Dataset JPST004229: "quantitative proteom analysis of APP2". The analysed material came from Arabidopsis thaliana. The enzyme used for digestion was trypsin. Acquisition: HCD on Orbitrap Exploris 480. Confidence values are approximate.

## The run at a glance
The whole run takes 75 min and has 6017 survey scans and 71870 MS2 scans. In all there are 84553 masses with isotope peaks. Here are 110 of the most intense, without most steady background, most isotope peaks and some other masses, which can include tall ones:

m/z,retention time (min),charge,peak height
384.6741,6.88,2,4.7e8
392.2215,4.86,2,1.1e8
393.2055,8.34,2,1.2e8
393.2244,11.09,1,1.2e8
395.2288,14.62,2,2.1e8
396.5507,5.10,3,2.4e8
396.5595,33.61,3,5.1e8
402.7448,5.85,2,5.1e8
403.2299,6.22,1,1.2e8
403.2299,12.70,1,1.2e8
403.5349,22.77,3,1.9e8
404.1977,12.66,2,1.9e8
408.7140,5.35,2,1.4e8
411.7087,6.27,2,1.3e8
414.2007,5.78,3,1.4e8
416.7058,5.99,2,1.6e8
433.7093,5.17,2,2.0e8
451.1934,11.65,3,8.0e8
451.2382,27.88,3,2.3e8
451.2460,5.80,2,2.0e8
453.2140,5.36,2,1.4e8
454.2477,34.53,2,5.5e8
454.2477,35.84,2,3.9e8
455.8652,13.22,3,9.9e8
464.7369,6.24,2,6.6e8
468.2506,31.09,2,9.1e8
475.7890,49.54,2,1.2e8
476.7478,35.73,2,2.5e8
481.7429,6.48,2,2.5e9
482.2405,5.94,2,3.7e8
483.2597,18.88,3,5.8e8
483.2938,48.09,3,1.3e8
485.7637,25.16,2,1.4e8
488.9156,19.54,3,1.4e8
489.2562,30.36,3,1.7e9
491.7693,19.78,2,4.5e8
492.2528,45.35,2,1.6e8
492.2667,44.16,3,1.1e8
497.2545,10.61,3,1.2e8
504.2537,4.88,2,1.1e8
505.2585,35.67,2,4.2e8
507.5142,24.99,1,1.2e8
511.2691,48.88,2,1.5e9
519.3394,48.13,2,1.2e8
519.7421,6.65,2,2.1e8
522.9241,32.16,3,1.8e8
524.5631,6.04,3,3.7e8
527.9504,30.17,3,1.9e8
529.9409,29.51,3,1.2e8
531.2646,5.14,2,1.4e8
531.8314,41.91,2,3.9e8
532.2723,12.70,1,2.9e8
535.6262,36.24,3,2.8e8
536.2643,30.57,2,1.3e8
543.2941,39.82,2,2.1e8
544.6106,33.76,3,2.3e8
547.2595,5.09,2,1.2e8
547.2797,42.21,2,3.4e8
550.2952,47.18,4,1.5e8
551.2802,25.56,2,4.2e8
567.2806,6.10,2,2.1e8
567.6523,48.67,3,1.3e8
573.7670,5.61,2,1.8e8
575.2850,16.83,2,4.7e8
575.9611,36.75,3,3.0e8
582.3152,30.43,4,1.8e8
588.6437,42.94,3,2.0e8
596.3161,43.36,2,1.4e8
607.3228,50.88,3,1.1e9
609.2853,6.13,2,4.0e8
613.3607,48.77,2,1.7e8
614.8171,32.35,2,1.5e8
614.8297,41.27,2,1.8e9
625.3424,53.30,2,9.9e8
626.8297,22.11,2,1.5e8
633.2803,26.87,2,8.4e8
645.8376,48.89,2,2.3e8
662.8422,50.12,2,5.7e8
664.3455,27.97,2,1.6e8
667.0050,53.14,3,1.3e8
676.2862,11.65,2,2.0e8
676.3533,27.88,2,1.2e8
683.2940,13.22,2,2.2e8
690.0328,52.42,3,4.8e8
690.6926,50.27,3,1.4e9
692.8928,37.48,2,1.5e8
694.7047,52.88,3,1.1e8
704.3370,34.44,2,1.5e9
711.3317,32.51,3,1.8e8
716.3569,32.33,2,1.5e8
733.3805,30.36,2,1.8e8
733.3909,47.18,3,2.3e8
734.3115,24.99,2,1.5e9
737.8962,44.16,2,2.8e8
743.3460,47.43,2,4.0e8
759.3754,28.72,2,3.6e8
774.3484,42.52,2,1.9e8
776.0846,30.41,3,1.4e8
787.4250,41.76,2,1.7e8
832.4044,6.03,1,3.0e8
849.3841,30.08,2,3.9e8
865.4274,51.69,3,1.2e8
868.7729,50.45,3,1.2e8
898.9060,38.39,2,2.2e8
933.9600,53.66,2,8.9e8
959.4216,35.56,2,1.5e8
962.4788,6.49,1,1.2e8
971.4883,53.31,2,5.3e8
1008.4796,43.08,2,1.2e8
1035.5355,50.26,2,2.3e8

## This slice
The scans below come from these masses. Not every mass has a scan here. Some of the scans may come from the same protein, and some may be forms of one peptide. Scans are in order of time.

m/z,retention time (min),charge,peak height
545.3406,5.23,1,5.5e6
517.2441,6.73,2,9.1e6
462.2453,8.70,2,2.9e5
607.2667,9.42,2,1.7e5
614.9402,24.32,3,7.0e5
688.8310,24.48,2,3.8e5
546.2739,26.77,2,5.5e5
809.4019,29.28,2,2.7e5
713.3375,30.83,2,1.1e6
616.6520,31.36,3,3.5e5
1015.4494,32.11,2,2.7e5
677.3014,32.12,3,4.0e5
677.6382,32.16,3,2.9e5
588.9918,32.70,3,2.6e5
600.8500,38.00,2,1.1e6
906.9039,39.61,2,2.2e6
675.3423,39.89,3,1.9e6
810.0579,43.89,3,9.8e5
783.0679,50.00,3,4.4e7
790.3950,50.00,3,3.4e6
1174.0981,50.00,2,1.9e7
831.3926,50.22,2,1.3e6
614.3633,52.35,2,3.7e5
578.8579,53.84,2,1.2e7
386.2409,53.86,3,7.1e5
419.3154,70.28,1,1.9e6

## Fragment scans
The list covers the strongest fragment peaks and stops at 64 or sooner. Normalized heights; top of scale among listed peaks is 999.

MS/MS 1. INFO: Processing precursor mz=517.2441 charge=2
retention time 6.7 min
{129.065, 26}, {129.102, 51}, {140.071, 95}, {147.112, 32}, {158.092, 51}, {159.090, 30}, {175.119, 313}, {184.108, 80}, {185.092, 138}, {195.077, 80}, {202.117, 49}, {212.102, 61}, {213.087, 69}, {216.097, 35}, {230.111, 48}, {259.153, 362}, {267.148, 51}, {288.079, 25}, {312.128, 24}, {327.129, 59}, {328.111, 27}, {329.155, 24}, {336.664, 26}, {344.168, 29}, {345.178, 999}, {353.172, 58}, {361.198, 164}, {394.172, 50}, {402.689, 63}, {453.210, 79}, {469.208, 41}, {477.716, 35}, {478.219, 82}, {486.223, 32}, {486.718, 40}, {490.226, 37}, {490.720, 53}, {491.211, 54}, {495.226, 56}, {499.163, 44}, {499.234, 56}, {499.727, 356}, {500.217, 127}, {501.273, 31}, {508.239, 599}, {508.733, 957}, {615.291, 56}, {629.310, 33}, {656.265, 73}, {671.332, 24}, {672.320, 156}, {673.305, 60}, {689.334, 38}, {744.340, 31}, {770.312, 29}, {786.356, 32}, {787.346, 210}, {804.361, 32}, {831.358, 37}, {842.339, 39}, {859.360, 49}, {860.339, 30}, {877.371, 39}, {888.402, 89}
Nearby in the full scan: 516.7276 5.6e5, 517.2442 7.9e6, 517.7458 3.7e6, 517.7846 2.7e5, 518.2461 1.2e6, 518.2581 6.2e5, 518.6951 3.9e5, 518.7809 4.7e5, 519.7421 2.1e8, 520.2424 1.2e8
Potential peptides: {"QTDGDRWR": 0.99}
Protein: Ribulose bisphosphate carboxylase/oxygenase activase, chloroplastic (RCA, P10896)
Assignments: 345.18 is y5 2+, 508.73 is prec-NH3 2+, 508.24 is prec-H2O 2+, 175.12 is y1, 787.35 is y6-NH3, 361.20 is y2, 672.32 is y5-NH3, 888.40 is y7-NH3, 453.21 is y7 2+, 656.27 is b6-NH3, 213.09 is b2-NH3, 402.69 is y6 2+, 212.10 is b2-H2O, 327.13 is b3-H2O, 615.29 is y4-NH3, 158.09 is y1-NH3, 394.17 is y6-NH3 2+, 202.12 is a2, 859.36 is b7, 230.11 is b2, 842.34 is b7-NH3, 689.33 is y5, 786.36 is y6-H2O, 804.36 is y6, 159.09 is Imm-W, 344.17 is y2-NH3, 328.11 is b3-NH3, 336.66 is y5-NH3 2+, 288.08 is int(DGD), 329.16 is int(GDR), 671.33 is y5-H2O

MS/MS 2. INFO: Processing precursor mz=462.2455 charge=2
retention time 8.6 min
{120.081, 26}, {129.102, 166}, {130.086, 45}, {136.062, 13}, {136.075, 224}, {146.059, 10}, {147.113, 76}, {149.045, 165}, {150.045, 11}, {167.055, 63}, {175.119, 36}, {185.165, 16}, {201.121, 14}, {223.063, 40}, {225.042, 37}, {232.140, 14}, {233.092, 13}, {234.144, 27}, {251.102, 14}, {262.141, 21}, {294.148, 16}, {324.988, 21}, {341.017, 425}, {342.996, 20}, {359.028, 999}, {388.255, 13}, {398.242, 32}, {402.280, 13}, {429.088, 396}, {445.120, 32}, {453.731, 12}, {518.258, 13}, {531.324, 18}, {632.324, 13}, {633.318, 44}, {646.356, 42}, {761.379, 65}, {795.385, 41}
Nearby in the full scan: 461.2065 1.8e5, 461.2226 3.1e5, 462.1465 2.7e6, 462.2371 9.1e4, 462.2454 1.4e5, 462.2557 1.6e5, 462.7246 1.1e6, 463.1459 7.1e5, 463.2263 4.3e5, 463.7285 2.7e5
Potential peptides: {"KYEDLGAK": 0.90}
Protein: ATP-dependent zinc metalloprotease FTSH 3, mitochondrial (FTSH3, Q84WU8) (or a close relative)
Assignments: 136.08 is Imm-Y, 129.10 is y1-H2O, 147.11 is y1, 130.09 is y1-NH3, 795.39 is y7, 201.12 is y2-NH3, 388.26 is y4, 632.32 is y6, 453.73 is prec-NH3 2+

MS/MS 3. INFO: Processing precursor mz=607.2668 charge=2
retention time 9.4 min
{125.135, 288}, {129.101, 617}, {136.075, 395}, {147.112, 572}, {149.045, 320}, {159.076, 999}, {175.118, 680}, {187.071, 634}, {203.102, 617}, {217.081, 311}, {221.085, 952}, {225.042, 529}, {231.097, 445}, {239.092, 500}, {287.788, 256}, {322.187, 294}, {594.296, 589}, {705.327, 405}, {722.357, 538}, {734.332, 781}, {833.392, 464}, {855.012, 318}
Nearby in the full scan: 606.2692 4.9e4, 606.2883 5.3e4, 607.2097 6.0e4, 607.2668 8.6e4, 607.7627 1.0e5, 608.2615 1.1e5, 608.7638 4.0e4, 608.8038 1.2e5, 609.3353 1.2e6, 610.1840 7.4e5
Potential peptides: {"TENM(ox)QGNTFR": 0.95}
Protein: Vesicle-associated membrane protein 713 (VAMP713, Q9LFP1)
Assignments: 175.12 is y1, 203.10 is a2, 594.30 is y5, 722.36 is y6, 231.10 is b2, 705.33 is y6-NH3, 322.19 is y2

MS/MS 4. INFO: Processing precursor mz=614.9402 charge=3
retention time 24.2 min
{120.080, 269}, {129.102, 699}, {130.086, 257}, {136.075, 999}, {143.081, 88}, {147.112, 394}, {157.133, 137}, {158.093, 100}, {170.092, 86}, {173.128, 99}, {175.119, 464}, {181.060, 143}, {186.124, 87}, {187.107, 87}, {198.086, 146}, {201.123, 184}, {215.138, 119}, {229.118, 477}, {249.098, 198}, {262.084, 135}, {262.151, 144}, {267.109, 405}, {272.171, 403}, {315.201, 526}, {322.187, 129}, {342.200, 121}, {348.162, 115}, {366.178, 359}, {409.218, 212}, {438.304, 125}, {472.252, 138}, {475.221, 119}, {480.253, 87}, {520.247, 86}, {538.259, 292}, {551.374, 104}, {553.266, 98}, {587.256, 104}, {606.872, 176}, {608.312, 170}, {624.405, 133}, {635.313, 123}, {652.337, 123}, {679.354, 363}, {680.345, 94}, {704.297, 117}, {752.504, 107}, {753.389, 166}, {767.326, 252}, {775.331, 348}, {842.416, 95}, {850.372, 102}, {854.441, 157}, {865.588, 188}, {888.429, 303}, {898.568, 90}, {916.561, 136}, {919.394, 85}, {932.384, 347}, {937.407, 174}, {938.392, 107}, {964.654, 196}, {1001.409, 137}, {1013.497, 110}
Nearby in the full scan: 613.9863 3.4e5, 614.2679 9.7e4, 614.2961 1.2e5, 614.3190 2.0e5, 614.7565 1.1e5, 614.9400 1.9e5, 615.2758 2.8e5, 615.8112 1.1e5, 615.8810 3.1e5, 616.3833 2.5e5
Potential peptides: {"AIHSAQAYSM(ox)NDEFSR": 0.99}
Protein: Vesicle-associated membrane protein 713 (VAMP713, Q9LFP1)
Assignments: 136.08 is Imm-Y, 175.12 is y1, 679.35 is b7, 538.26 is y4, 120.08 is Imm-F, 767.33 is y6, 409.22 is b4, 608.31 is b6, 262.15 is y2, 157.13 is a2, 1001.41 is y8, 322.19 is b3, 587.26 is b11-NH3 2+, 850.37 is y7-CH4SO, 158.09 is y1-NH3, 842.42 is b8, 480.25 is b5, 520.25 is y4-H2O

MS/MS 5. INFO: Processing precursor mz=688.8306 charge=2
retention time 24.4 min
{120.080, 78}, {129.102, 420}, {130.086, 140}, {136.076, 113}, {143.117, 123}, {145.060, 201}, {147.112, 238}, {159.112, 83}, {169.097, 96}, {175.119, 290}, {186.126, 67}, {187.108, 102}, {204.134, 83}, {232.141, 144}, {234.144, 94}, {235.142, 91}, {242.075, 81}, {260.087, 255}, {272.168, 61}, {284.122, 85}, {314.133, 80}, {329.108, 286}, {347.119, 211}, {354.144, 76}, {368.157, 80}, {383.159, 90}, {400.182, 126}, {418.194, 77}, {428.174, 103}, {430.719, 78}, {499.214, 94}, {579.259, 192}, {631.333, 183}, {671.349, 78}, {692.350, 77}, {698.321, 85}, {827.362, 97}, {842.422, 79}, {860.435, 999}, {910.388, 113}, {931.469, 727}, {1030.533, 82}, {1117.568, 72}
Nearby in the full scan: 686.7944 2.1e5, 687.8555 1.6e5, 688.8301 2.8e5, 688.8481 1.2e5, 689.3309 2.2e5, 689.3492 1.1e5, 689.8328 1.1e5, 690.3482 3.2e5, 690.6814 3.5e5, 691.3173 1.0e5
Potential peptides: {"SGDSVAPAISEESK": 0.99}
Protein: Uncharacterized oxidoreductase At1g06690, chloroplastic (At1g06690, Q94A68)
Assignments: 860.44 is y8, 931.47 is y9, 129.10 is y1-H2O, 329.11 is b4-H2O, 260.09 is b3, 147.11 is y1, 347.12 is b4, 145.06 is b2, 579.26 is y5, 130.09 is y1-NH3, 428.17 is b5-H2O, 187.11 is int(SV), 169.10 is int(AP), 499.21 is b6-H2O, 234.14 is y2, 159.11 is int(SV-CO), 1030.53 is y10, 242.08 is b3-H2O, 842.42 is y8-H2O, 430.72 is y8 2+, 692.35 is y6, 1117.57 is y11

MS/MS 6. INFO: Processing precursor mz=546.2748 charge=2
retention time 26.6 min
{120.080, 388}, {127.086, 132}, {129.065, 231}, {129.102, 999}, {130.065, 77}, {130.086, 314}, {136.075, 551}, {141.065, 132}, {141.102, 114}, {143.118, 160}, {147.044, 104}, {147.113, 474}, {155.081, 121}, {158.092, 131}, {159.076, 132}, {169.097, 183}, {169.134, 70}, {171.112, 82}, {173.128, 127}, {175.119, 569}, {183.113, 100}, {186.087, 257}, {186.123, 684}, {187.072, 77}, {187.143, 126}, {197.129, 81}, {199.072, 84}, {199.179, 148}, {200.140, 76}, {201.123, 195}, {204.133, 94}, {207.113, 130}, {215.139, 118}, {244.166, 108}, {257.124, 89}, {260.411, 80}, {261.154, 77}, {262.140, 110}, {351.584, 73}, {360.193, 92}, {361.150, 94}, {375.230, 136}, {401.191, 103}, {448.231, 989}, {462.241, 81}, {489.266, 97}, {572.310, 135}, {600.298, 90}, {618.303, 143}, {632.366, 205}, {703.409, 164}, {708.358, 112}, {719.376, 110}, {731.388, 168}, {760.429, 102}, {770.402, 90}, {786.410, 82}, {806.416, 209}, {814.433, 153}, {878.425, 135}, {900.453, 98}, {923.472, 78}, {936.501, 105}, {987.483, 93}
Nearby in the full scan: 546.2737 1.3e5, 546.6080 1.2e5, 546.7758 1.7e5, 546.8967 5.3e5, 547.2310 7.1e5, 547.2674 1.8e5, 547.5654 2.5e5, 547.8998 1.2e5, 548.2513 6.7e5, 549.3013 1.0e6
Potential peptides: {"NVM(ox)IENIDK": 0.99}
Protein: Vesicle-associated membrane protein 713 (VAMP713, Q9LFP1)
Assignments: 129.10 is y1-H2O, 186.12 is a2, 147.11 is y1, 130.09 is y1-NH3, 731.39 is y6, 814.43 is y7-CH4SO, 618.30 is y5, 375.23 is y3, 878.43 is y7, 262.14 is y2, 489.27 is y4, 361.15 is b3, 360.19 is int(VM(ox)I), 600.30 is y5-H2O

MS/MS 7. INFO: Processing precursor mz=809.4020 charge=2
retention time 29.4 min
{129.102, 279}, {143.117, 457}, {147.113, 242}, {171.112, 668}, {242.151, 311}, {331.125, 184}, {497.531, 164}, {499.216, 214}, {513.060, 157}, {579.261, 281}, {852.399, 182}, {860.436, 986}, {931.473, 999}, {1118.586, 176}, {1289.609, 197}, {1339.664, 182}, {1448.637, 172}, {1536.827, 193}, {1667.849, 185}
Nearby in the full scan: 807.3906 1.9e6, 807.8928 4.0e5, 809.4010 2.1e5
Against scan 5, the neutral mass is about 241.14 Da heavier. Recurring here: scan 5's y1, y5, y8 and y9.
Potential peptides: {"AVASGDSVAPAISEESK": 0.90}
Protein: Uncharacterized oxidoreductase At1g06690, chloroplastic (At1g06690, Q94A68)
Assignments: 931.47 is y9, 860.44 is y8, 171.11 is b2, 143.12 is a2, 242.15 is b3, 579.26 is y5, 129.10 is y1-H2O, 147.11 is y1, 1289.61 is y13, 331.13 is int(ASGD)

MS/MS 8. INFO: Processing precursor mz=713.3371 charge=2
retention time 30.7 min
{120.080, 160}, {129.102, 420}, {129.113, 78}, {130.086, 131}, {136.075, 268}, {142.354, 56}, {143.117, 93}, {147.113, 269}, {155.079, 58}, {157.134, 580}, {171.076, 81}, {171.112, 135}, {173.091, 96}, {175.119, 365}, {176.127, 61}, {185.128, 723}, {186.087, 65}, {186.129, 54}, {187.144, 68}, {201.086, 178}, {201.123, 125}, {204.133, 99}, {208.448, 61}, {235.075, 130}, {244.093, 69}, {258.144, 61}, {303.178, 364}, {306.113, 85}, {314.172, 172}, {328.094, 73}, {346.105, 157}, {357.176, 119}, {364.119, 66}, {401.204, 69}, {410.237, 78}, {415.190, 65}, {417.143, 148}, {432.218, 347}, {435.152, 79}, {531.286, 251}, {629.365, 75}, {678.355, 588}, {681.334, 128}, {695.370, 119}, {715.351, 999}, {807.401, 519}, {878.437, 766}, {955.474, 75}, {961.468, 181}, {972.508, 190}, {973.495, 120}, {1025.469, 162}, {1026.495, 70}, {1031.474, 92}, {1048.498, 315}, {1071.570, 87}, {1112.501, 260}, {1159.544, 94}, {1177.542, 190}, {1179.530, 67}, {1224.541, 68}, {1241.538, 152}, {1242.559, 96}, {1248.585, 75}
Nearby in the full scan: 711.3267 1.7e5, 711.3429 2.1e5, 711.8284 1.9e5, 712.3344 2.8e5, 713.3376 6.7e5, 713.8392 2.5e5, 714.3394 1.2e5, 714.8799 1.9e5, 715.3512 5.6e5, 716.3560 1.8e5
Potential peptides: {"LAESM(ox)AEFVEQR": 0.99}
Protein: Probable dolichyl-diphosphooligosaccharide--protein glycosyltransferase subunit 3B (OST3B, Q9SYB5)
Assignments: 878.44 is y7, 185.13 is b2, 678.36 is y5, 157.13 is a2, 807.40 is y6, 175.12 is y1, 303.18 is y2, 432.22 is y3, 1048.50 is y9-CH4SO, 1112.50 is y9, 531.29 is y4, 1177.54 is y10-CH4SO, 961.47 is y8-CH4SO, 201.09 is int(AE), 314.17 is b3, 1025.47 is y8, 120.08 is Imm-F, 346.11 is int(ESM(ox)-H2O), 1241.54 is y10, 235.08 is int(SM(ox)), 681.33 is prec-CH4SO 2+, 357.18 is int(VEQ), 173.09 is int(AE-CO), 306.11 is int(SM(ox)A), 435.15 is int(AESM(ox)), 129.11 is Imm-R, 1248.59 is y11-CH4SO, 401.20 is b4, 364.12 is int(ESM(ox)), 415.19 is y3-NH3, 186.13 is b2 iso1

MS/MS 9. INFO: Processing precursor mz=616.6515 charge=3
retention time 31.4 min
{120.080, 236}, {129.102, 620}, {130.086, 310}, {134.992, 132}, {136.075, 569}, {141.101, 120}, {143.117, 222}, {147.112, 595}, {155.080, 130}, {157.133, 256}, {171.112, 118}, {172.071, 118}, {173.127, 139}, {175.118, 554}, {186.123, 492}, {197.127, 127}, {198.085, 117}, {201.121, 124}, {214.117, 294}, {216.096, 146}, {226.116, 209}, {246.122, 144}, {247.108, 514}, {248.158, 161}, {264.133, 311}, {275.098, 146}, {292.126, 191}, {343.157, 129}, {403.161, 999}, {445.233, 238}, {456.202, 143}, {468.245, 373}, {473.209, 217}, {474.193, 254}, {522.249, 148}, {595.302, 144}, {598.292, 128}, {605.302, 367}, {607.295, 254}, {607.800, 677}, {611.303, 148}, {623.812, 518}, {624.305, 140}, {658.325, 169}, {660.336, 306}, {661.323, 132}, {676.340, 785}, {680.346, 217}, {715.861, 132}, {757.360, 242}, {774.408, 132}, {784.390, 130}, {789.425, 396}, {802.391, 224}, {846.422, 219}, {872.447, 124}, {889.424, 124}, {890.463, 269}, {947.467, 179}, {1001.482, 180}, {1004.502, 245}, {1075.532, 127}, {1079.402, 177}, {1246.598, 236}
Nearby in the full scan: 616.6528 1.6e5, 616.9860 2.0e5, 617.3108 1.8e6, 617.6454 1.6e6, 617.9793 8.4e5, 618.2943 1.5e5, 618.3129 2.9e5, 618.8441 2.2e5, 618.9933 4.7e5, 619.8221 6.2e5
Potential peptides: {"RPLSSSSSVTSVADEGIR": 0.90}
Protein: hypothetical protein (At4g24805, A0A178UXY1)
Assignments: 175.12 is y1, 660.34 is y6, 802.39 is b8, 846.42 is y8, 947.47 is y9, 611.30 is b6-NH3, 784.39 is b8-H2O
Likely interfering peptide: QYQALGGGANTIAHGYTK [z=3] - 147.11 is y1, 248.16 is y2, 292.13 is b2, 605.30 is y5, 661.32 is b6, 890.46 is y8, 1004.50 is y9, 1246.60 is y13

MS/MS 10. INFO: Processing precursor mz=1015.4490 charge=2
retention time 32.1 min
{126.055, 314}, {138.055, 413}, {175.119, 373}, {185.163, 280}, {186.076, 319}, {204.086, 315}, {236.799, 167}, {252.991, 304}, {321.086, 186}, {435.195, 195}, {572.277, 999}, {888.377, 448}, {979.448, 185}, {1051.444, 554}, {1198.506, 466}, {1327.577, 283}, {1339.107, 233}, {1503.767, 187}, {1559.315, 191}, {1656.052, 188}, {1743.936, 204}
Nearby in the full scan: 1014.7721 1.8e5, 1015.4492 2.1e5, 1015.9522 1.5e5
Potential peptides: {"VLSQQM(ox)EFYSNDPNADR": 0.90}
Protein: Vesicle-associated membrane protein 713 (VAMP713, Q9LFP1)
Assignments: 572.28 is y5, 1051.44 is y9, 1198.51 is y10, 888.38 is y8, 175.12 is y1, 185.16 is a2, 979.45 is b8

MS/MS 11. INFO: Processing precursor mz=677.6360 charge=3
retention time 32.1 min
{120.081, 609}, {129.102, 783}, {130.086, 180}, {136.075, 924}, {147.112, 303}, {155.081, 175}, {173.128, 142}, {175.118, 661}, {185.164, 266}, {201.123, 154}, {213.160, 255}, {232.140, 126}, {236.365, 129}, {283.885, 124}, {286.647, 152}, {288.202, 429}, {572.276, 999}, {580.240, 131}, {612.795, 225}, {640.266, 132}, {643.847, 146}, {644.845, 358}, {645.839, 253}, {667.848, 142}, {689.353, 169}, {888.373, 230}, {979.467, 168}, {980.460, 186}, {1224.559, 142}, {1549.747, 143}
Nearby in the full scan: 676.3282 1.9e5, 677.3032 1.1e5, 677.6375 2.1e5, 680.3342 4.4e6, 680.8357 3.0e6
Potential peptides: {"VLSQQM(ox)EFYSNDPNADR selected as M+1": 0.75}
Protein: Vesicle-associated membrane protein 713 (VAMP713, Q9LFP1), if the peptide is right
Assignments: 572.28 is y5, 136.08 is Imm-Y, 175.12 is y1, 120.08 is Imm-F, 185.16 is a2, 213.16 is b2, 888.37 is y8, 979.47 is b8, 201.12 is int(LS), 286.65 is y5 2+, 173.13 is int(LS-CO)

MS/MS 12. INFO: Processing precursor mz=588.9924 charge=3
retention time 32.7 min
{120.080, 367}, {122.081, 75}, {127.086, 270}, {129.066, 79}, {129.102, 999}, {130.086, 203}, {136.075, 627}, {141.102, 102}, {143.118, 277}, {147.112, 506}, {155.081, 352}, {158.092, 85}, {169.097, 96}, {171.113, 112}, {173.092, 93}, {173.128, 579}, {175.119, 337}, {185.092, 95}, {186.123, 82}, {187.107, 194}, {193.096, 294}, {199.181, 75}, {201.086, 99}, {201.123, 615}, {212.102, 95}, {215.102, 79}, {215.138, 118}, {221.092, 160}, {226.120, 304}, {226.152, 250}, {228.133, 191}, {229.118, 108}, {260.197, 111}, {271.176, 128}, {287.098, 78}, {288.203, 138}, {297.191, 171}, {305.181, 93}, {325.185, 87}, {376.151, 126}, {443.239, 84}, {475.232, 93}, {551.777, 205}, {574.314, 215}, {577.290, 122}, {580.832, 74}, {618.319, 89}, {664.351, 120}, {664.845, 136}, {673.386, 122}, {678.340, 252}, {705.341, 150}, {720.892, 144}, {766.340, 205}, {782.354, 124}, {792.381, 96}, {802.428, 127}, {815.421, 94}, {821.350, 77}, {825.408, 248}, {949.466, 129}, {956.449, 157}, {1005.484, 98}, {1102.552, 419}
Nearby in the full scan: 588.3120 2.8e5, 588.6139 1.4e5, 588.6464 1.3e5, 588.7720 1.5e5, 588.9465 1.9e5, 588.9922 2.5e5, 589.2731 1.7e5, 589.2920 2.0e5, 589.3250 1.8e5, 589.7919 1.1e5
Potential peptides: {"GPAVLPKPNVSSEVSQR": 0.99}
Protein: Protein SGT1 homolog A (SGT1A, Q9SUR9)
Assignments: 1102.55 is y10, 155.08 is b2, 175.12 is y1, 226.12 is b3, 127.09 is a2, 551.78 is y10 2+, 297.19 is a4, 705.34 is y6, 720.89 is y13 2+, 664.35 is y12 2+, 1005.48 is y9, 792.38 is y7, 618.32 is y5, 325.19 is b4, 158.09 is y1-NH3

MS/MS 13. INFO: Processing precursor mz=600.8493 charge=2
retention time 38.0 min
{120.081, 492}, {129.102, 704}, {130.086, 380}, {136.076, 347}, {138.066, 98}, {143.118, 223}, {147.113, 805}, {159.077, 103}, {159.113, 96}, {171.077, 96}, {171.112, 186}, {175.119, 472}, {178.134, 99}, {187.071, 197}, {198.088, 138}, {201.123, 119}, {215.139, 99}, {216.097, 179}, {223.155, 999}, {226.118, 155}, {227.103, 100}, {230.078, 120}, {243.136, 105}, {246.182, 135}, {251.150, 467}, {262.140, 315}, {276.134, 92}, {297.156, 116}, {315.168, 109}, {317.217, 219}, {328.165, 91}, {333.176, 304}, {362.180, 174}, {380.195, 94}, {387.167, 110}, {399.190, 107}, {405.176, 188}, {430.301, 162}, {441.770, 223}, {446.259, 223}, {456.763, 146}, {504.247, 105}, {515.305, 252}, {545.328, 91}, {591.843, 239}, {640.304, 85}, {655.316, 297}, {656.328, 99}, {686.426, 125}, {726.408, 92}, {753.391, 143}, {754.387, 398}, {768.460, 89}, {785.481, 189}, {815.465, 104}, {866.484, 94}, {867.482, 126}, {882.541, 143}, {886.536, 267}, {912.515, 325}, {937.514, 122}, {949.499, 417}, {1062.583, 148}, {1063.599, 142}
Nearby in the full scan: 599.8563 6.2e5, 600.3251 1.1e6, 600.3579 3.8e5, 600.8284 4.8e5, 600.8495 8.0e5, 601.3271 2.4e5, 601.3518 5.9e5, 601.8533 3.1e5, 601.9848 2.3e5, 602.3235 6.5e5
Potential peptides: {"QSVTNQLLAVK": 0.99}
Protein: Cyanate hydratase (CYN, O22683)
Assignments: 147.11 is y1, 129.10 is y1-H2O, 130.09 is y1-NH3, 886.54 is y8, 591.84 is prec-H2O 2+, 317.22 is y3, 785.48 is y7, 216.10 is b2, 430.30 is y4, 753.39 is b7-H2O, 198.09 is b2-H2O, 246.18 is y2, 937.51 is b9-H2O, 297.16 is b3-H2O, 315.17 is b3, 399.19 is b4-NH3, 768.46 is y7-NH3, 640.30 is b6-H2O
Likely interfering peptide: HIEFQVLADK [z=2] - 251.15 is b2, 262.14 is y2, 333.18 is y3, 380.20 is b3, 446.26 is y4, 545.33 is y5, 655.32 is b5, 754.39 is b6, 949.50 is y8, 1062.58 is y9

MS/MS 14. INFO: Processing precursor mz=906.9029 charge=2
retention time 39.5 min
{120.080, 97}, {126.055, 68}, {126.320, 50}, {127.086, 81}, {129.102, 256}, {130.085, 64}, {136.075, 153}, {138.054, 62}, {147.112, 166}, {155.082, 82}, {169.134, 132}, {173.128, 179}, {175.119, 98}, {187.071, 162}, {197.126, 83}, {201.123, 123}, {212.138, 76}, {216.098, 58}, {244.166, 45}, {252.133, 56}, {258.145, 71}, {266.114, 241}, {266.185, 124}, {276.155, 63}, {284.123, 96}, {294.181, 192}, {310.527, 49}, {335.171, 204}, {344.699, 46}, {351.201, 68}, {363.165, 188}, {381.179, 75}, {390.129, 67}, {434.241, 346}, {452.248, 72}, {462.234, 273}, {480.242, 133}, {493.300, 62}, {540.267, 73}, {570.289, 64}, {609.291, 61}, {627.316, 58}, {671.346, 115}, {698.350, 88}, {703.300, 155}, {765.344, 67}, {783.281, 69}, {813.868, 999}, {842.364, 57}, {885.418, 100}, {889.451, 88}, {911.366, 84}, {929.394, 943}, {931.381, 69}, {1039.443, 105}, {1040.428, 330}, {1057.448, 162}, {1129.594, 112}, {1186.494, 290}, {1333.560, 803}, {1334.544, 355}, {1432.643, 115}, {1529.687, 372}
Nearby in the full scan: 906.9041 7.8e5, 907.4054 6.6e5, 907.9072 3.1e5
Potential peptides: {"EGPPVFEQPEM(diox)TYEK": 0.90}
Protein: Ribulose bisphosphate carboxylase/oxygenase activase, chloroplastic (RCA, P10896)
Assignments: 813.87 is y13 2+, 929.39 is y7, 1333.56 is y10, 1529.69 is y12, 1040.43 is y8-NH3, 1186.49 is y9, 462.23 is b5-H2O, 129.10 is y1-H2O, 266.11 is b3-H2O, 294.18 is int(PPV), 363.17 is b4-H2O, 147.11 is y1, 1057.45 is y8, 187.07 is b2, 703.30 is y5, 136.08 is Imm-Y, 480.24 is b5, 169.13 is int(PV-CO), 1432.64 is y11, 1039.44 is y8-H2O, 120.08 is Imm-F, 284.12 is b3, 698.35 is int(PPVFEQ), 911.37 is y7-H2O, 197.13 is int(PV), 155.08 is int(GP), 127.09 is int(GP-CO), 381.18 is b4, 540.27 is y4, 452.25 is a5, 258.15 is y2-H2O, 783.28 is int(PEM(diox)TYE), 351.20 is int(GPPV), 765.34 is y12 2+, 130.09 is y1-NH3, 570.29 is int(PPVFE), 276.16 is y2, 609.29 is b6-H2O, 627.32 is b6, 252.13 is int(GPP)

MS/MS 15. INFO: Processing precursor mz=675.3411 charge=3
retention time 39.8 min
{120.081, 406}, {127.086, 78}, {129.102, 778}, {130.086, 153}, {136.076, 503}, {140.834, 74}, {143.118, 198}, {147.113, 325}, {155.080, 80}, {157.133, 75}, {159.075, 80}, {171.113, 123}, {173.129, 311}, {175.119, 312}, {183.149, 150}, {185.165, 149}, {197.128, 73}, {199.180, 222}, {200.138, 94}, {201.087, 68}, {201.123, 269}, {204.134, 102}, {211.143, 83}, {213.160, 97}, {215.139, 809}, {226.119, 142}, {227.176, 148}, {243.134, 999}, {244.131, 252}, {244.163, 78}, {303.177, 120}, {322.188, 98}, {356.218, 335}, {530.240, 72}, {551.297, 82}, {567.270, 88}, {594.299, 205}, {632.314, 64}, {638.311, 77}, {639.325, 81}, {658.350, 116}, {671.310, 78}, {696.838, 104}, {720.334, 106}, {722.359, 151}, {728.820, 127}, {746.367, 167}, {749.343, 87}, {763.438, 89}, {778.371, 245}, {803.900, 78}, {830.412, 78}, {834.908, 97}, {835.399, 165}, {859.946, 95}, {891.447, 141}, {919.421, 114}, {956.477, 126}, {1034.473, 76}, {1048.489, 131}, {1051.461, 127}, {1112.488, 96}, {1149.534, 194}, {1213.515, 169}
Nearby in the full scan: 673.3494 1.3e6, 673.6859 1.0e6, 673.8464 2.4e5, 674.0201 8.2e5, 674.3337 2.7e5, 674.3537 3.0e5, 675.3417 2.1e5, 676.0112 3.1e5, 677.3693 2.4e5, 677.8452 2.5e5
Against scan 3, this peptide measures about 810.48 Da heavier. The peaks in common include scan 3's y1, y2, y5 and y6.
Potential peptides: {"LELLVDKTENM(ox)QGNTFR": 0.99}
Protein: Vesicle-associated membrane protein 713 (VAMP713, Q9LFP1)
Assignments: 243.13 is b2, 215.14 is a2, 120.08 is Imm-F, 356.22 is b3, 175.12 is y1, 594.30 is y5, 1149.53 is y10-CH4SO, 1213.52 is y10, 722.36 is y6, 891.45 is y15 2+, 322.19 is y2, 834.91 is y14 2+, 1112.49 is y9, 671.31 is y11 2+

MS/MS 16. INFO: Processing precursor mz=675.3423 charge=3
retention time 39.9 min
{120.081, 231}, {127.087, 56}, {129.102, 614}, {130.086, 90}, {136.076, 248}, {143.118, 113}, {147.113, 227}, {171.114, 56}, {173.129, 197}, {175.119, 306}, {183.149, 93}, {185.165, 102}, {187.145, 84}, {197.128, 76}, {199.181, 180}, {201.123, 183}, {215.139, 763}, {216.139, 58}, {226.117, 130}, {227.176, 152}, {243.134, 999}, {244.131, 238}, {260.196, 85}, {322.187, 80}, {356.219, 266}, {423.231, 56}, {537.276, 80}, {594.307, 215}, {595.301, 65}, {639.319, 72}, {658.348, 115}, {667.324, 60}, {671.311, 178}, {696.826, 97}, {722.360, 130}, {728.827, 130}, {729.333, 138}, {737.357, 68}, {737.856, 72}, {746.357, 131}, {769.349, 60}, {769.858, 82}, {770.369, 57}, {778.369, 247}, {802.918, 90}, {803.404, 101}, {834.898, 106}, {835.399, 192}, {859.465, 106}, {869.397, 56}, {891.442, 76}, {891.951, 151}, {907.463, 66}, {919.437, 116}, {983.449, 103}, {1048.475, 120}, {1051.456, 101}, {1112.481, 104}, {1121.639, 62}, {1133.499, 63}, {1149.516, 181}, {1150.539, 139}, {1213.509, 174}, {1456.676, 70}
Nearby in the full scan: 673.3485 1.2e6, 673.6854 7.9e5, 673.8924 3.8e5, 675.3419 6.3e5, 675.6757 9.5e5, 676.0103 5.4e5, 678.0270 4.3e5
The same precursor as scan 15 and at about the same time. Recurring here: that scan's y2, y5, y6, y9, y10, y11 2+, y14 2+ and y15 2+.
Potential peptides: {"LELLVDKTENM(ox)QGNTFR": 0.99}
Protein: Vesicle-associated membrane protein 713 (VAMP713, Q9LFP1)
Assignments: 243.13 is b2, 215.14 is a2, 175.12 is y1, 356.22 is b3, 778.37 is y13 2+, 244.13 is int(DK), 120.08 is Imm-F, 594.31 is y5, 835.40 is y14 2+ iso1, 199.18 is int(LL-CO), 671.31 is y11 2+, 1213.51 is y10, 227.18 is int(LL), 891.95 is y15 2+ iso1, 729.33 is y12 2+ iso1, 722.36 is y6, 728.83 is y12 2+, 1048.48 is y9-CH4SO, 919.44 is y8-CH4SO, 834.90 is y14 2+, 1112.48 is y9, 983.45 is y8, 696.83 is y12-CH4SO 2+, 769.86 is y13-NH3 2+, 537.28 is y4, 322.19 is y2, 891.44 is y15 2+, 639.32 is y11-CH4SO 2+, 1456.68 is y12, 769.35 is y13-H2O 2+, 869.40 is y7, 423.23 is y3

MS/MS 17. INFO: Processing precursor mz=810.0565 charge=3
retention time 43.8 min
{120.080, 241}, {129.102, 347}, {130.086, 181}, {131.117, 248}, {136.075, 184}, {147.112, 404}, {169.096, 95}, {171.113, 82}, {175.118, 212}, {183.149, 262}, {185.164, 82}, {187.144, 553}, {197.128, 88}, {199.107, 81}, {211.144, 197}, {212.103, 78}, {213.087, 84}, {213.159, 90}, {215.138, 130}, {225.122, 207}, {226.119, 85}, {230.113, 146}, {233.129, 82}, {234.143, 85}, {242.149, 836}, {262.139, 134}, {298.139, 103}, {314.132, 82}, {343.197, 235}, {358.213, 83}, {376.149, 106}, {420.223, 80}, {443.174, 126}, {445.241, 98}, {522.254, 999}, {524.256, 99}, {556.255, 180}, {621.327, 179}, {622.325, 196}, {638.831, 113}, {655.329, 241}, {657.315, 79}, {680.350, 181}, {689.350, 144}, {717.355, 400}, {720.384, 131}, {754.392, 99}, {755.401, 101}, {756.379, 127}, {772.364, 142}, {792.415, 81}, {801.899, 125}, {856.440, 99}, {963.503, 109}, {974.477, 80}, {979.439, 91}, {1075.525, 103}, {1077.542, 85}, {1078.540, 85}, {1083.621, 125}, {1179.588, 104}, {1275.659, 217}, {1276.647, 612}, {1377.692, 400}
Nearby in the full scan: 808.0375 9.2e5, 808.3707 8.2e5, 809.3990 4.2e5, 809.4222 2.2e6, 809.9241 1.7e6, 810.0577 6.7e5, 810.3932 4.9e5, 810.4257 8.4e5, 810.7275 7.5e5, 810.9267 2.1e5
Potential peptides: {"TLNNLDM(ox)NHNGITGSIPAEWSK": 0.90}
Protein: Polygalacturonase inhibitor 2 (PGIP2, Q9M5J8)
Assignments: 187.14 is a2, 147.11 is y1, 717.36 is y6, 129.10 is y1-H2O, 130.09 is y1-NH3, 680.35 is y13 2+, 215.14 is b2, 1075.53 is y10, 197.13 is b2-H2O, 234.14 is y2, 420.22 is y3

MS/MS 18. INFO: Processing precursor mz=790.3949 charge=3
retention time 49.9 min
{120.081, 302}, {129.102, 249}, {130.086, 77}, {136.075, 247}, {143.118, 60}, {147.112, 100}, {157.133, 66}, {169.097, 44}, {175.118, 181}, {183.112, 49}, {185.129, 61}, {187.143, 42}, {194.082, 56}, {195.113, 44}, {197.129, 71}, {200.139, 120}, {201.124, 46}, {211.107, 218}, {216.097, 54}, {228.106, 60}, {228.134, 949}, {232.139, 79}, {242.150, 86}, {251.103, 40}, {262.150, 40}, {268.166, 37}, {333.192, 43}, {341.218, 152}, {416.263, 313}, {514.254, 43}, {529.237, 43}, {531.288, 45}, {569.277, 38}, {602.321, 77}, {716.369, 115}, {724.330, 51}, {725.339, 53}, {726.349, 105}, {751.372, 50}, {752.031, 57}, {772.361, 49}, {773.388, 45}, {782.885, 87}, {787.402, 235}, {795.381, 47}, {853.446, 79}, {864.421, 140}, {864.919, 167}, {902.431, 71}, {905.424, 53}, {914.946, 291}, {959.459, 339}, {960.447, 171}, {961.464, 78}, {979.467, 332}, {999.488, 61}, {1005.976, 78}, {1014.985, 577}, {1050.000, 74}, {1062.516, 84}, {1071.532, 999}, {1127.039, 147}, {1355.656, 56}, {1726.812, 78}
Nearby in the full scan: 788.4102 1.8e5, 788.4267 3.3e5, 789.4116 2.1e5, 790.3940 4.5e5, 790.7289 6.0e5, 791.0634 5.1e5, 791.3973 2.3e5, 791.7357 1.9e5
Potential peptides: unidentified

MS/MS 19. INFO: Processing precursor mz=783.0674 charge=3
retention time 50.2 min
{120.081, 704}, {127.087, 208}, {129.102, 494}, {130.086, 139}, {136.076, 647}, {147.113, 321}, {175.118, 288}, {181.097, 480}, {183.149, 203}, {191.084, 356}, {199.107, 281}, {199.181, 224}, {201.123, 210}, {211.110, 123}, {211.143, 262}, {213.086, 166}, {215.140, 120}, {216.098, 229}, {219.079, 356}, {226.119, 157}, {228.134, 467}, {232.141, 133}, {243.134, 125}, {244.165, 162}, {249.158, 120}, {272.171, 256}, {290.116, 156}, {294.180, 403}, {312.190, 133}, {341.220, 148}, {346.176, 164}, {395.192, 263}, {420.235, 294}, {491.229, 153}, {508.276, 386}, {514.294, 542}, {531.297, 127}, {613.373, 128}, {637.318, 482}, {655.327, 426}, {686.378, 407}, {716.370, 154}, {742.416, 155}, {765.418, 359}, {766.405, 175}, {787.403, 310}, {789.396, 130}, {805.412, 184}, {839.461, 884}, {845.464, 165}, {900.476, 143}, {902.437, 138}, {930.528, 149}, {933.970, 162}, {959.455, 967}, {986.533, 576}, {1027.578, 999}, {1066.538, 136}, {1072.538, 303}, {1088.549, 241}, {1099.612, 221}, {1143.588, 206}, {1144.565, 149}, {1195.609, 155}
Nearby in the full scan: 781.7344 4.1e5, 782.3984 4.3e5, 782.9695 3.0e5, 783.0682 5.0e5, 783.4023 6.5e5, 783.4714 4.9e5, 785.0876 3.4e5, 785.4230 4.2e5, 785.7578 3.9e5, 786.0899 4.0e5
Potential peptides: {"VQLAETYLSQAALGDANADAIGR": 0.99}
Protein: Ribulose bisphosphate carboxylase/oxygenase activase, chloroplastic (RCA, P10896)
Assignments: 959.46 is y10, 136.08 is Imm-Y, 228.13 is b2, 787.40 is y8, 1072.54 is y11, 175.12 is y1, 1143.59 is y12, 805.41 is b7, 716.37 is y7, 341.22 is b3, 900.48 is b8-H2O, 902.44 is y9, 232.14 is y2, 531.30 is y5, 211.11 is b2-NH3

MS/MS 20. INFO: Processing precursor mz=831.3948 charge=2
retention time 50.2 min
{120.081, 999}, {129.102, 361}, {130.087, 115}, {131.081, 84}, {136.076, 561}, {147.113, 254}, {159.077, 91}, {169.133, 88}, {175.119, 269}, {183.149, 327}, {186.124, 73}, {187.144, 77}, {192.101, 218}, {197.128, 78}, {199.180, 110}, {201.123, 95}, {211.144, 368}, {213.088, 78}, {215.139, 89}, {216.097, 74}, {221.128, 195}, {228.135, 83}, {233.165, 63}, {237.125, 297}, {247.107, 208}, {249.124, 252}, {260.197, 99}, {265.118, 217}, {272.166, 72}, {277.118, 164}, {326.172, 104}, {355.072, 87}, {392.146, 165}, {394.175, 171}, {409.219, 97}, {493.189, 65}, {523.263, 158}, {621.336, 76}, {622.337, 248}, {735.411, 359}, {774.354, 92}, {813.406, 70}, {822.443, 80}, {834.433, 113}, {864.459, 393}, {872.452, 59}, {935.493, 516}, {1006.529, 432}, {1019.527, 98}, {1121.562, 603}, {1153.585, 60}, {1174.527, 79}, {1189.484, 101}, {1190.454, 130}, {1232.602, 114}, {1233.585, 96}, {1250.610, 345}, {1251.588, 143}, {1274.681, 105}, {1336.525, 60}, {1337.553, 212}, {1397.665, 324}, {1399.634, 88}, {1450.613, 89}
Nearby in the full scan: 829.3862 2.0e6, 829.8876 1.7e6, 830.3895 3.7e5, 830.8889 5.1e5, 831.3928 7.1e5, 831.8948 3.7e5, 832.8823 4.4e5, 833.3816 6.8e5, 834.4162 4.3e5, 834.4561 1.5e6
Potential peptides: {"YTFEDAAEIVNYAR": 0.99}
Protein: Beta-hexosaminidase 3 (HEXO3, Q8L7S6)
Assignments: 120.08 is Imm-F, 1121.56 is y10, 136.08 is Imm-Y, 935.49 is y8, 1006.53 is y9, 864.46 is y7, 735.41 is y6, 1250.61 is y11, 1397.67 is y12, 237.13 is a2, 175.12 is y1, 249.12 is int(TF), 622.34 is y5, 265.12 is b2, 247.11 is b2-H2O, 221.13 is int(TF-CO), 394.18 is b3-H2O, 392.15 is int(FED), 277.12 is int(FE), 523.26 is y4, 1232.60 is y11-H2O, 409.22 is y3, 1233.59 is y11-NH3, 493.19 is int(TFED)

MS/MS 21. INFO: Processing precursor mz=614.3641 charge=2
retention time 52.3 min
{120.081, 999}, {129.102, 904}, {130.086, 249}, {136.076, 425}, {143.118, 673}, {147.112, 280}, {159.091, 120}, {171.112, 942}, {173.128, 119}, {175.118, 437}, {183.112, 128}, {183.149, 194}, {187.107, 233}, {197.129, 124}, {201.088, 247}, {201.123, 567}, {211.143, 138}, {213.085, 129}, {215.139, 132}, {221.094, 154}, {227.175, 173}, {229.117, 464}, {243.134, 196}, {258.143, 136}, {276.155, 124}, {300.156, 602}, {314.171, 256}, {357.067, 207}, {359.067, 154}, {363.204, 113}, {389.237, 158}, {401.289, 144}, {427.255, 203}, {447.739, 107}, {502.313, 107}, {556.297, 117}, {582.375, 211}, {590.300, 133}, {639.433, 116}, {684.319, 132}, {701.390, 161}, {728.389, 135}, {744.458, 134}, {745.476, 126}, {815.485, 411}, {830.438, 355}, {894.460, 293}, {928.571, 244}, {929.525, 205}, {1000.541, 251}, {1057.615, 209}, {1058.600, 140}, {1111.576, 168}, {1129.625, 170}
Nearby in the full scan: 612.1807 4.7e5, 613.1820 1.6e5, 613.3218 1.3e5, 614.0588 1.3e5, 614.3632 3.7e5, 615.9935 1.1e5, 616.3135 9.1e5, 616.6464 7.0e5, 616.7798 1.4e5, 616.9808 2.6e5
Potential peptides: {"VAEIAELLLEK": 0.99}
Protein: ATP-dependent zinc metalloprotease FTSH 3, mitochondrial (FTSH3, Q84WU8)
Assignments: 171.11 is b2, 129.10 is y1-H2O, 143.12 is a2, 300.16 is b3, 815.49 is y7, 147.11 is y1, 314.17 is int(AEI), 130.09 is y1-NH3, 928.57 is y8, 1057.62 is y9, 427.26 is int(IAEL), 389.24 is y3, 258.14 is y2-H2O, 744.46 is y6, 276.16 is y2

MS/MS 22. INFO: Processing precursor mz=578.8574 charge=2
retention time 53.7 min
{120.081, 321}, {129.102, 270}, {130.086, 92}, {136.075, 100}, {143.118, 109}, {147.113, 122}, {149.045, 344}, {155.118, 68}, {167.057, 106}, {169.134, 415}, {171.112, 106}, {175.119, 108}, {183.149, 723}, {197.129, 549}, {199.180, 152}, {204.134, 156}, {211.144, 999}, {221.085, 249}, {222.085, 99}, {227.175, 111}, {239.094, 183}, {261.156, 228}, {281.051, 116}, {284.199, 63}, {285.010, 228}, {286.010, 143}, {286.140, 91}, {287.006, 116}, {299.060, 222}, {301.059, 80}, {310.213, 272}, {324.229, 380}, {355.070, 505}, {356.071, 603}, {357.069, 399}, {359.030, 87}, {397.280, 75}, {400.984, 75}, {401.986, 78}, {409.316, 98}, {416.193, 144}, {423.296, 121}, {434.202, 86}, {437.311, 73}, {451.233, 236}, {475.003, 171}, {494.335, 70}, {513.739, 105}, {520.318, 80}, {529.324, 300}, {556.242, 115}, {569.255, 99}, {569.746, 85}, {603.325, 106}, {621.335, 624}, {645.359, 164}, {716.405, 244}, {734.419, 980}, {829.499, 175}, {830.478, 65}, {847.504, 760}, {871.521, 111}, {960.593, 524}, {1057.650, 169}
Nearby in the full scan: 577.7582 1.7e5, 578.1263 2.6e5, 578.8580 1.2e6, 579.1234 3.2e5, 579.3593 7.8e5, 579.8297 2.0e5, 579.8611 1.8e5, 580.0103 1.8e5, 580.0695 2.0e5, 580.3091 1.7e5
Potential peptides: {"VPLILGIW(kyn)GGK": 0.90}
Protein: Ribulose bisphosphate carboxylase/oxygenase activase, chloroplastic (RCA, P10896)
Assignments: 734.42 is y7, 847.50 is y8, 621.34 is y6, 197.13 is b2, 960.59 is y9, 169.13 is a2, 324.23 is int(PLI), 529.32 is y10 2+, 310.21 is b3, 129.10 is y1-H2O, 451.23 is y4, 261.16 is y3, 1057.65 is y10, 204.13 is y2, 147.11 is y1, 423.30 is b4, 130.09 is y1-NH3, 434.20 is y4-NH3, 397.28 is int(LILG), 437.31 is int(PLIL), 494.34 is int(PLILG), 830.48 is y8-NH3, 284.20 is int(ILG)

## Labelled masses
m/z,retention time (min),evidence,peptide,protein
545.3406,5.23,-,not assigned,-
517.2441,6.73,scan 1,QTDGDRWR,RCA
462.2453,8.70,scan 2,KYEDLGAK,FTSH3 (or a close relative)
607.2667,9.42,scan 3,TENM(ox)QGNTFR,VAMP713
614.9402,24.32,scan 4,AIHSAQAYSM(ox)NDEFSR,VAMP713
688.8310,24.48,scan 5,SGDSVAPAISEESK,At1g06690
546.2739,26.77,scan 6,NVM(ox)IENIDK,VAMP713
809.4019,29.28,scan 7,AVASGDSVAPAISEESK,At1g06690
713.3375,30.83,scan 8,LAESM(ox)AEFVEQR,OST3B
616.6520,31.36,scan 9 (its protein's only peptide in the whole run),RPLSSSSSVTSVADEGIR,hypothetical protein (A0A178UXY1) (rests on one peptide)
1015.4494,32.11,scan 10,VLSQQM(ox)EFYSNDPNADR,VAMP713
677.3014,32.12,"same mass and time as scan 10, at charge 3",VLSQQM(ox)EFYSNDPNADR,VAMP713
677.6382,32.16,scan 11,VLSQQM(ox)EFYSNDPNADR selected as M+1 (uncertain),"VAMP713, if the peptide is right"
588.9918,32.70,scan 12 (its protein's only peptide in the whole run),GPAVLPKPNVSSEVSQR,SGT1A (rests on one peptide)
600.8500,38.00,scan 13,QSVTNQLLAVK,CYN
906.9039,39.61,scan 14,EGPPVFEQPEM(diox)TYEK,RCA
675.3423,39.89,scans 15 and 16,LELLVDKTENM(ox)QGNTFR,VAMP713
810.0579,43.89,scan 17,TLNNLDM(ox)NHNGITGSIPAEWSK,PGIP2
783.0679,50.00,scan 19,VQLAETYLSQAALGDANADAIGR,RCA
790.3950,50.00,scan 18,not assigned,-
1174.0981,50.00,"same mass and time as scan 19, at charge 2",VQLAETYLSQAALGDANADAIGR,RCA
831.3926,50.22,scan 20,YTFEDAAEIVNYAR,HEXO3
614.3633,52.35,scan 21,VAEIAELLLEK,FTSH3
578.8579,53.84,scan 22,VPLILGIW(kyn)GGK,RCA
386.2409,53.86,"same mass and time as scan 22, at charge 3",VPLILGIW(kyn)GGK,RCA
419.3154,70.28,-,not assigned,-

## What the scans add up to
- Scans 1, 14, 19 and 22: 4 peptides of Ribulose bisphosphate carboxylase/oxygenase activase, chloroplastic (RCA, P10896). These scans cover residues 65-72, 157-167, 378-392 and 410-432 of its 474 residues.
- Scans 2 and 21: 2 peptides of ATP-dependent zinc metalloprotease FTSH 3, mitochondrial (FTSH3, Q84WU8). These scans cover residues 346-353 and 735-745 of its 809 residues. 1 of the peptides could also come from a close relative.
- Scans 3, 4, 6, 10, 15 and 16: 5 peptides of Vesicle-associated membrane protein 713 (VAMP713, Q9LFP1). These scans cover residues 95-127, 140-148 and 156-172 of its 221 residues. Scan 11 may belong here too.
- Scans 5 and 7: 2 peptides of Uncharacterized oxidoreductase At1g06690, chloroplastic (At1g06690, Q94A68). These scans cover residues 32-48 of its 377 residues.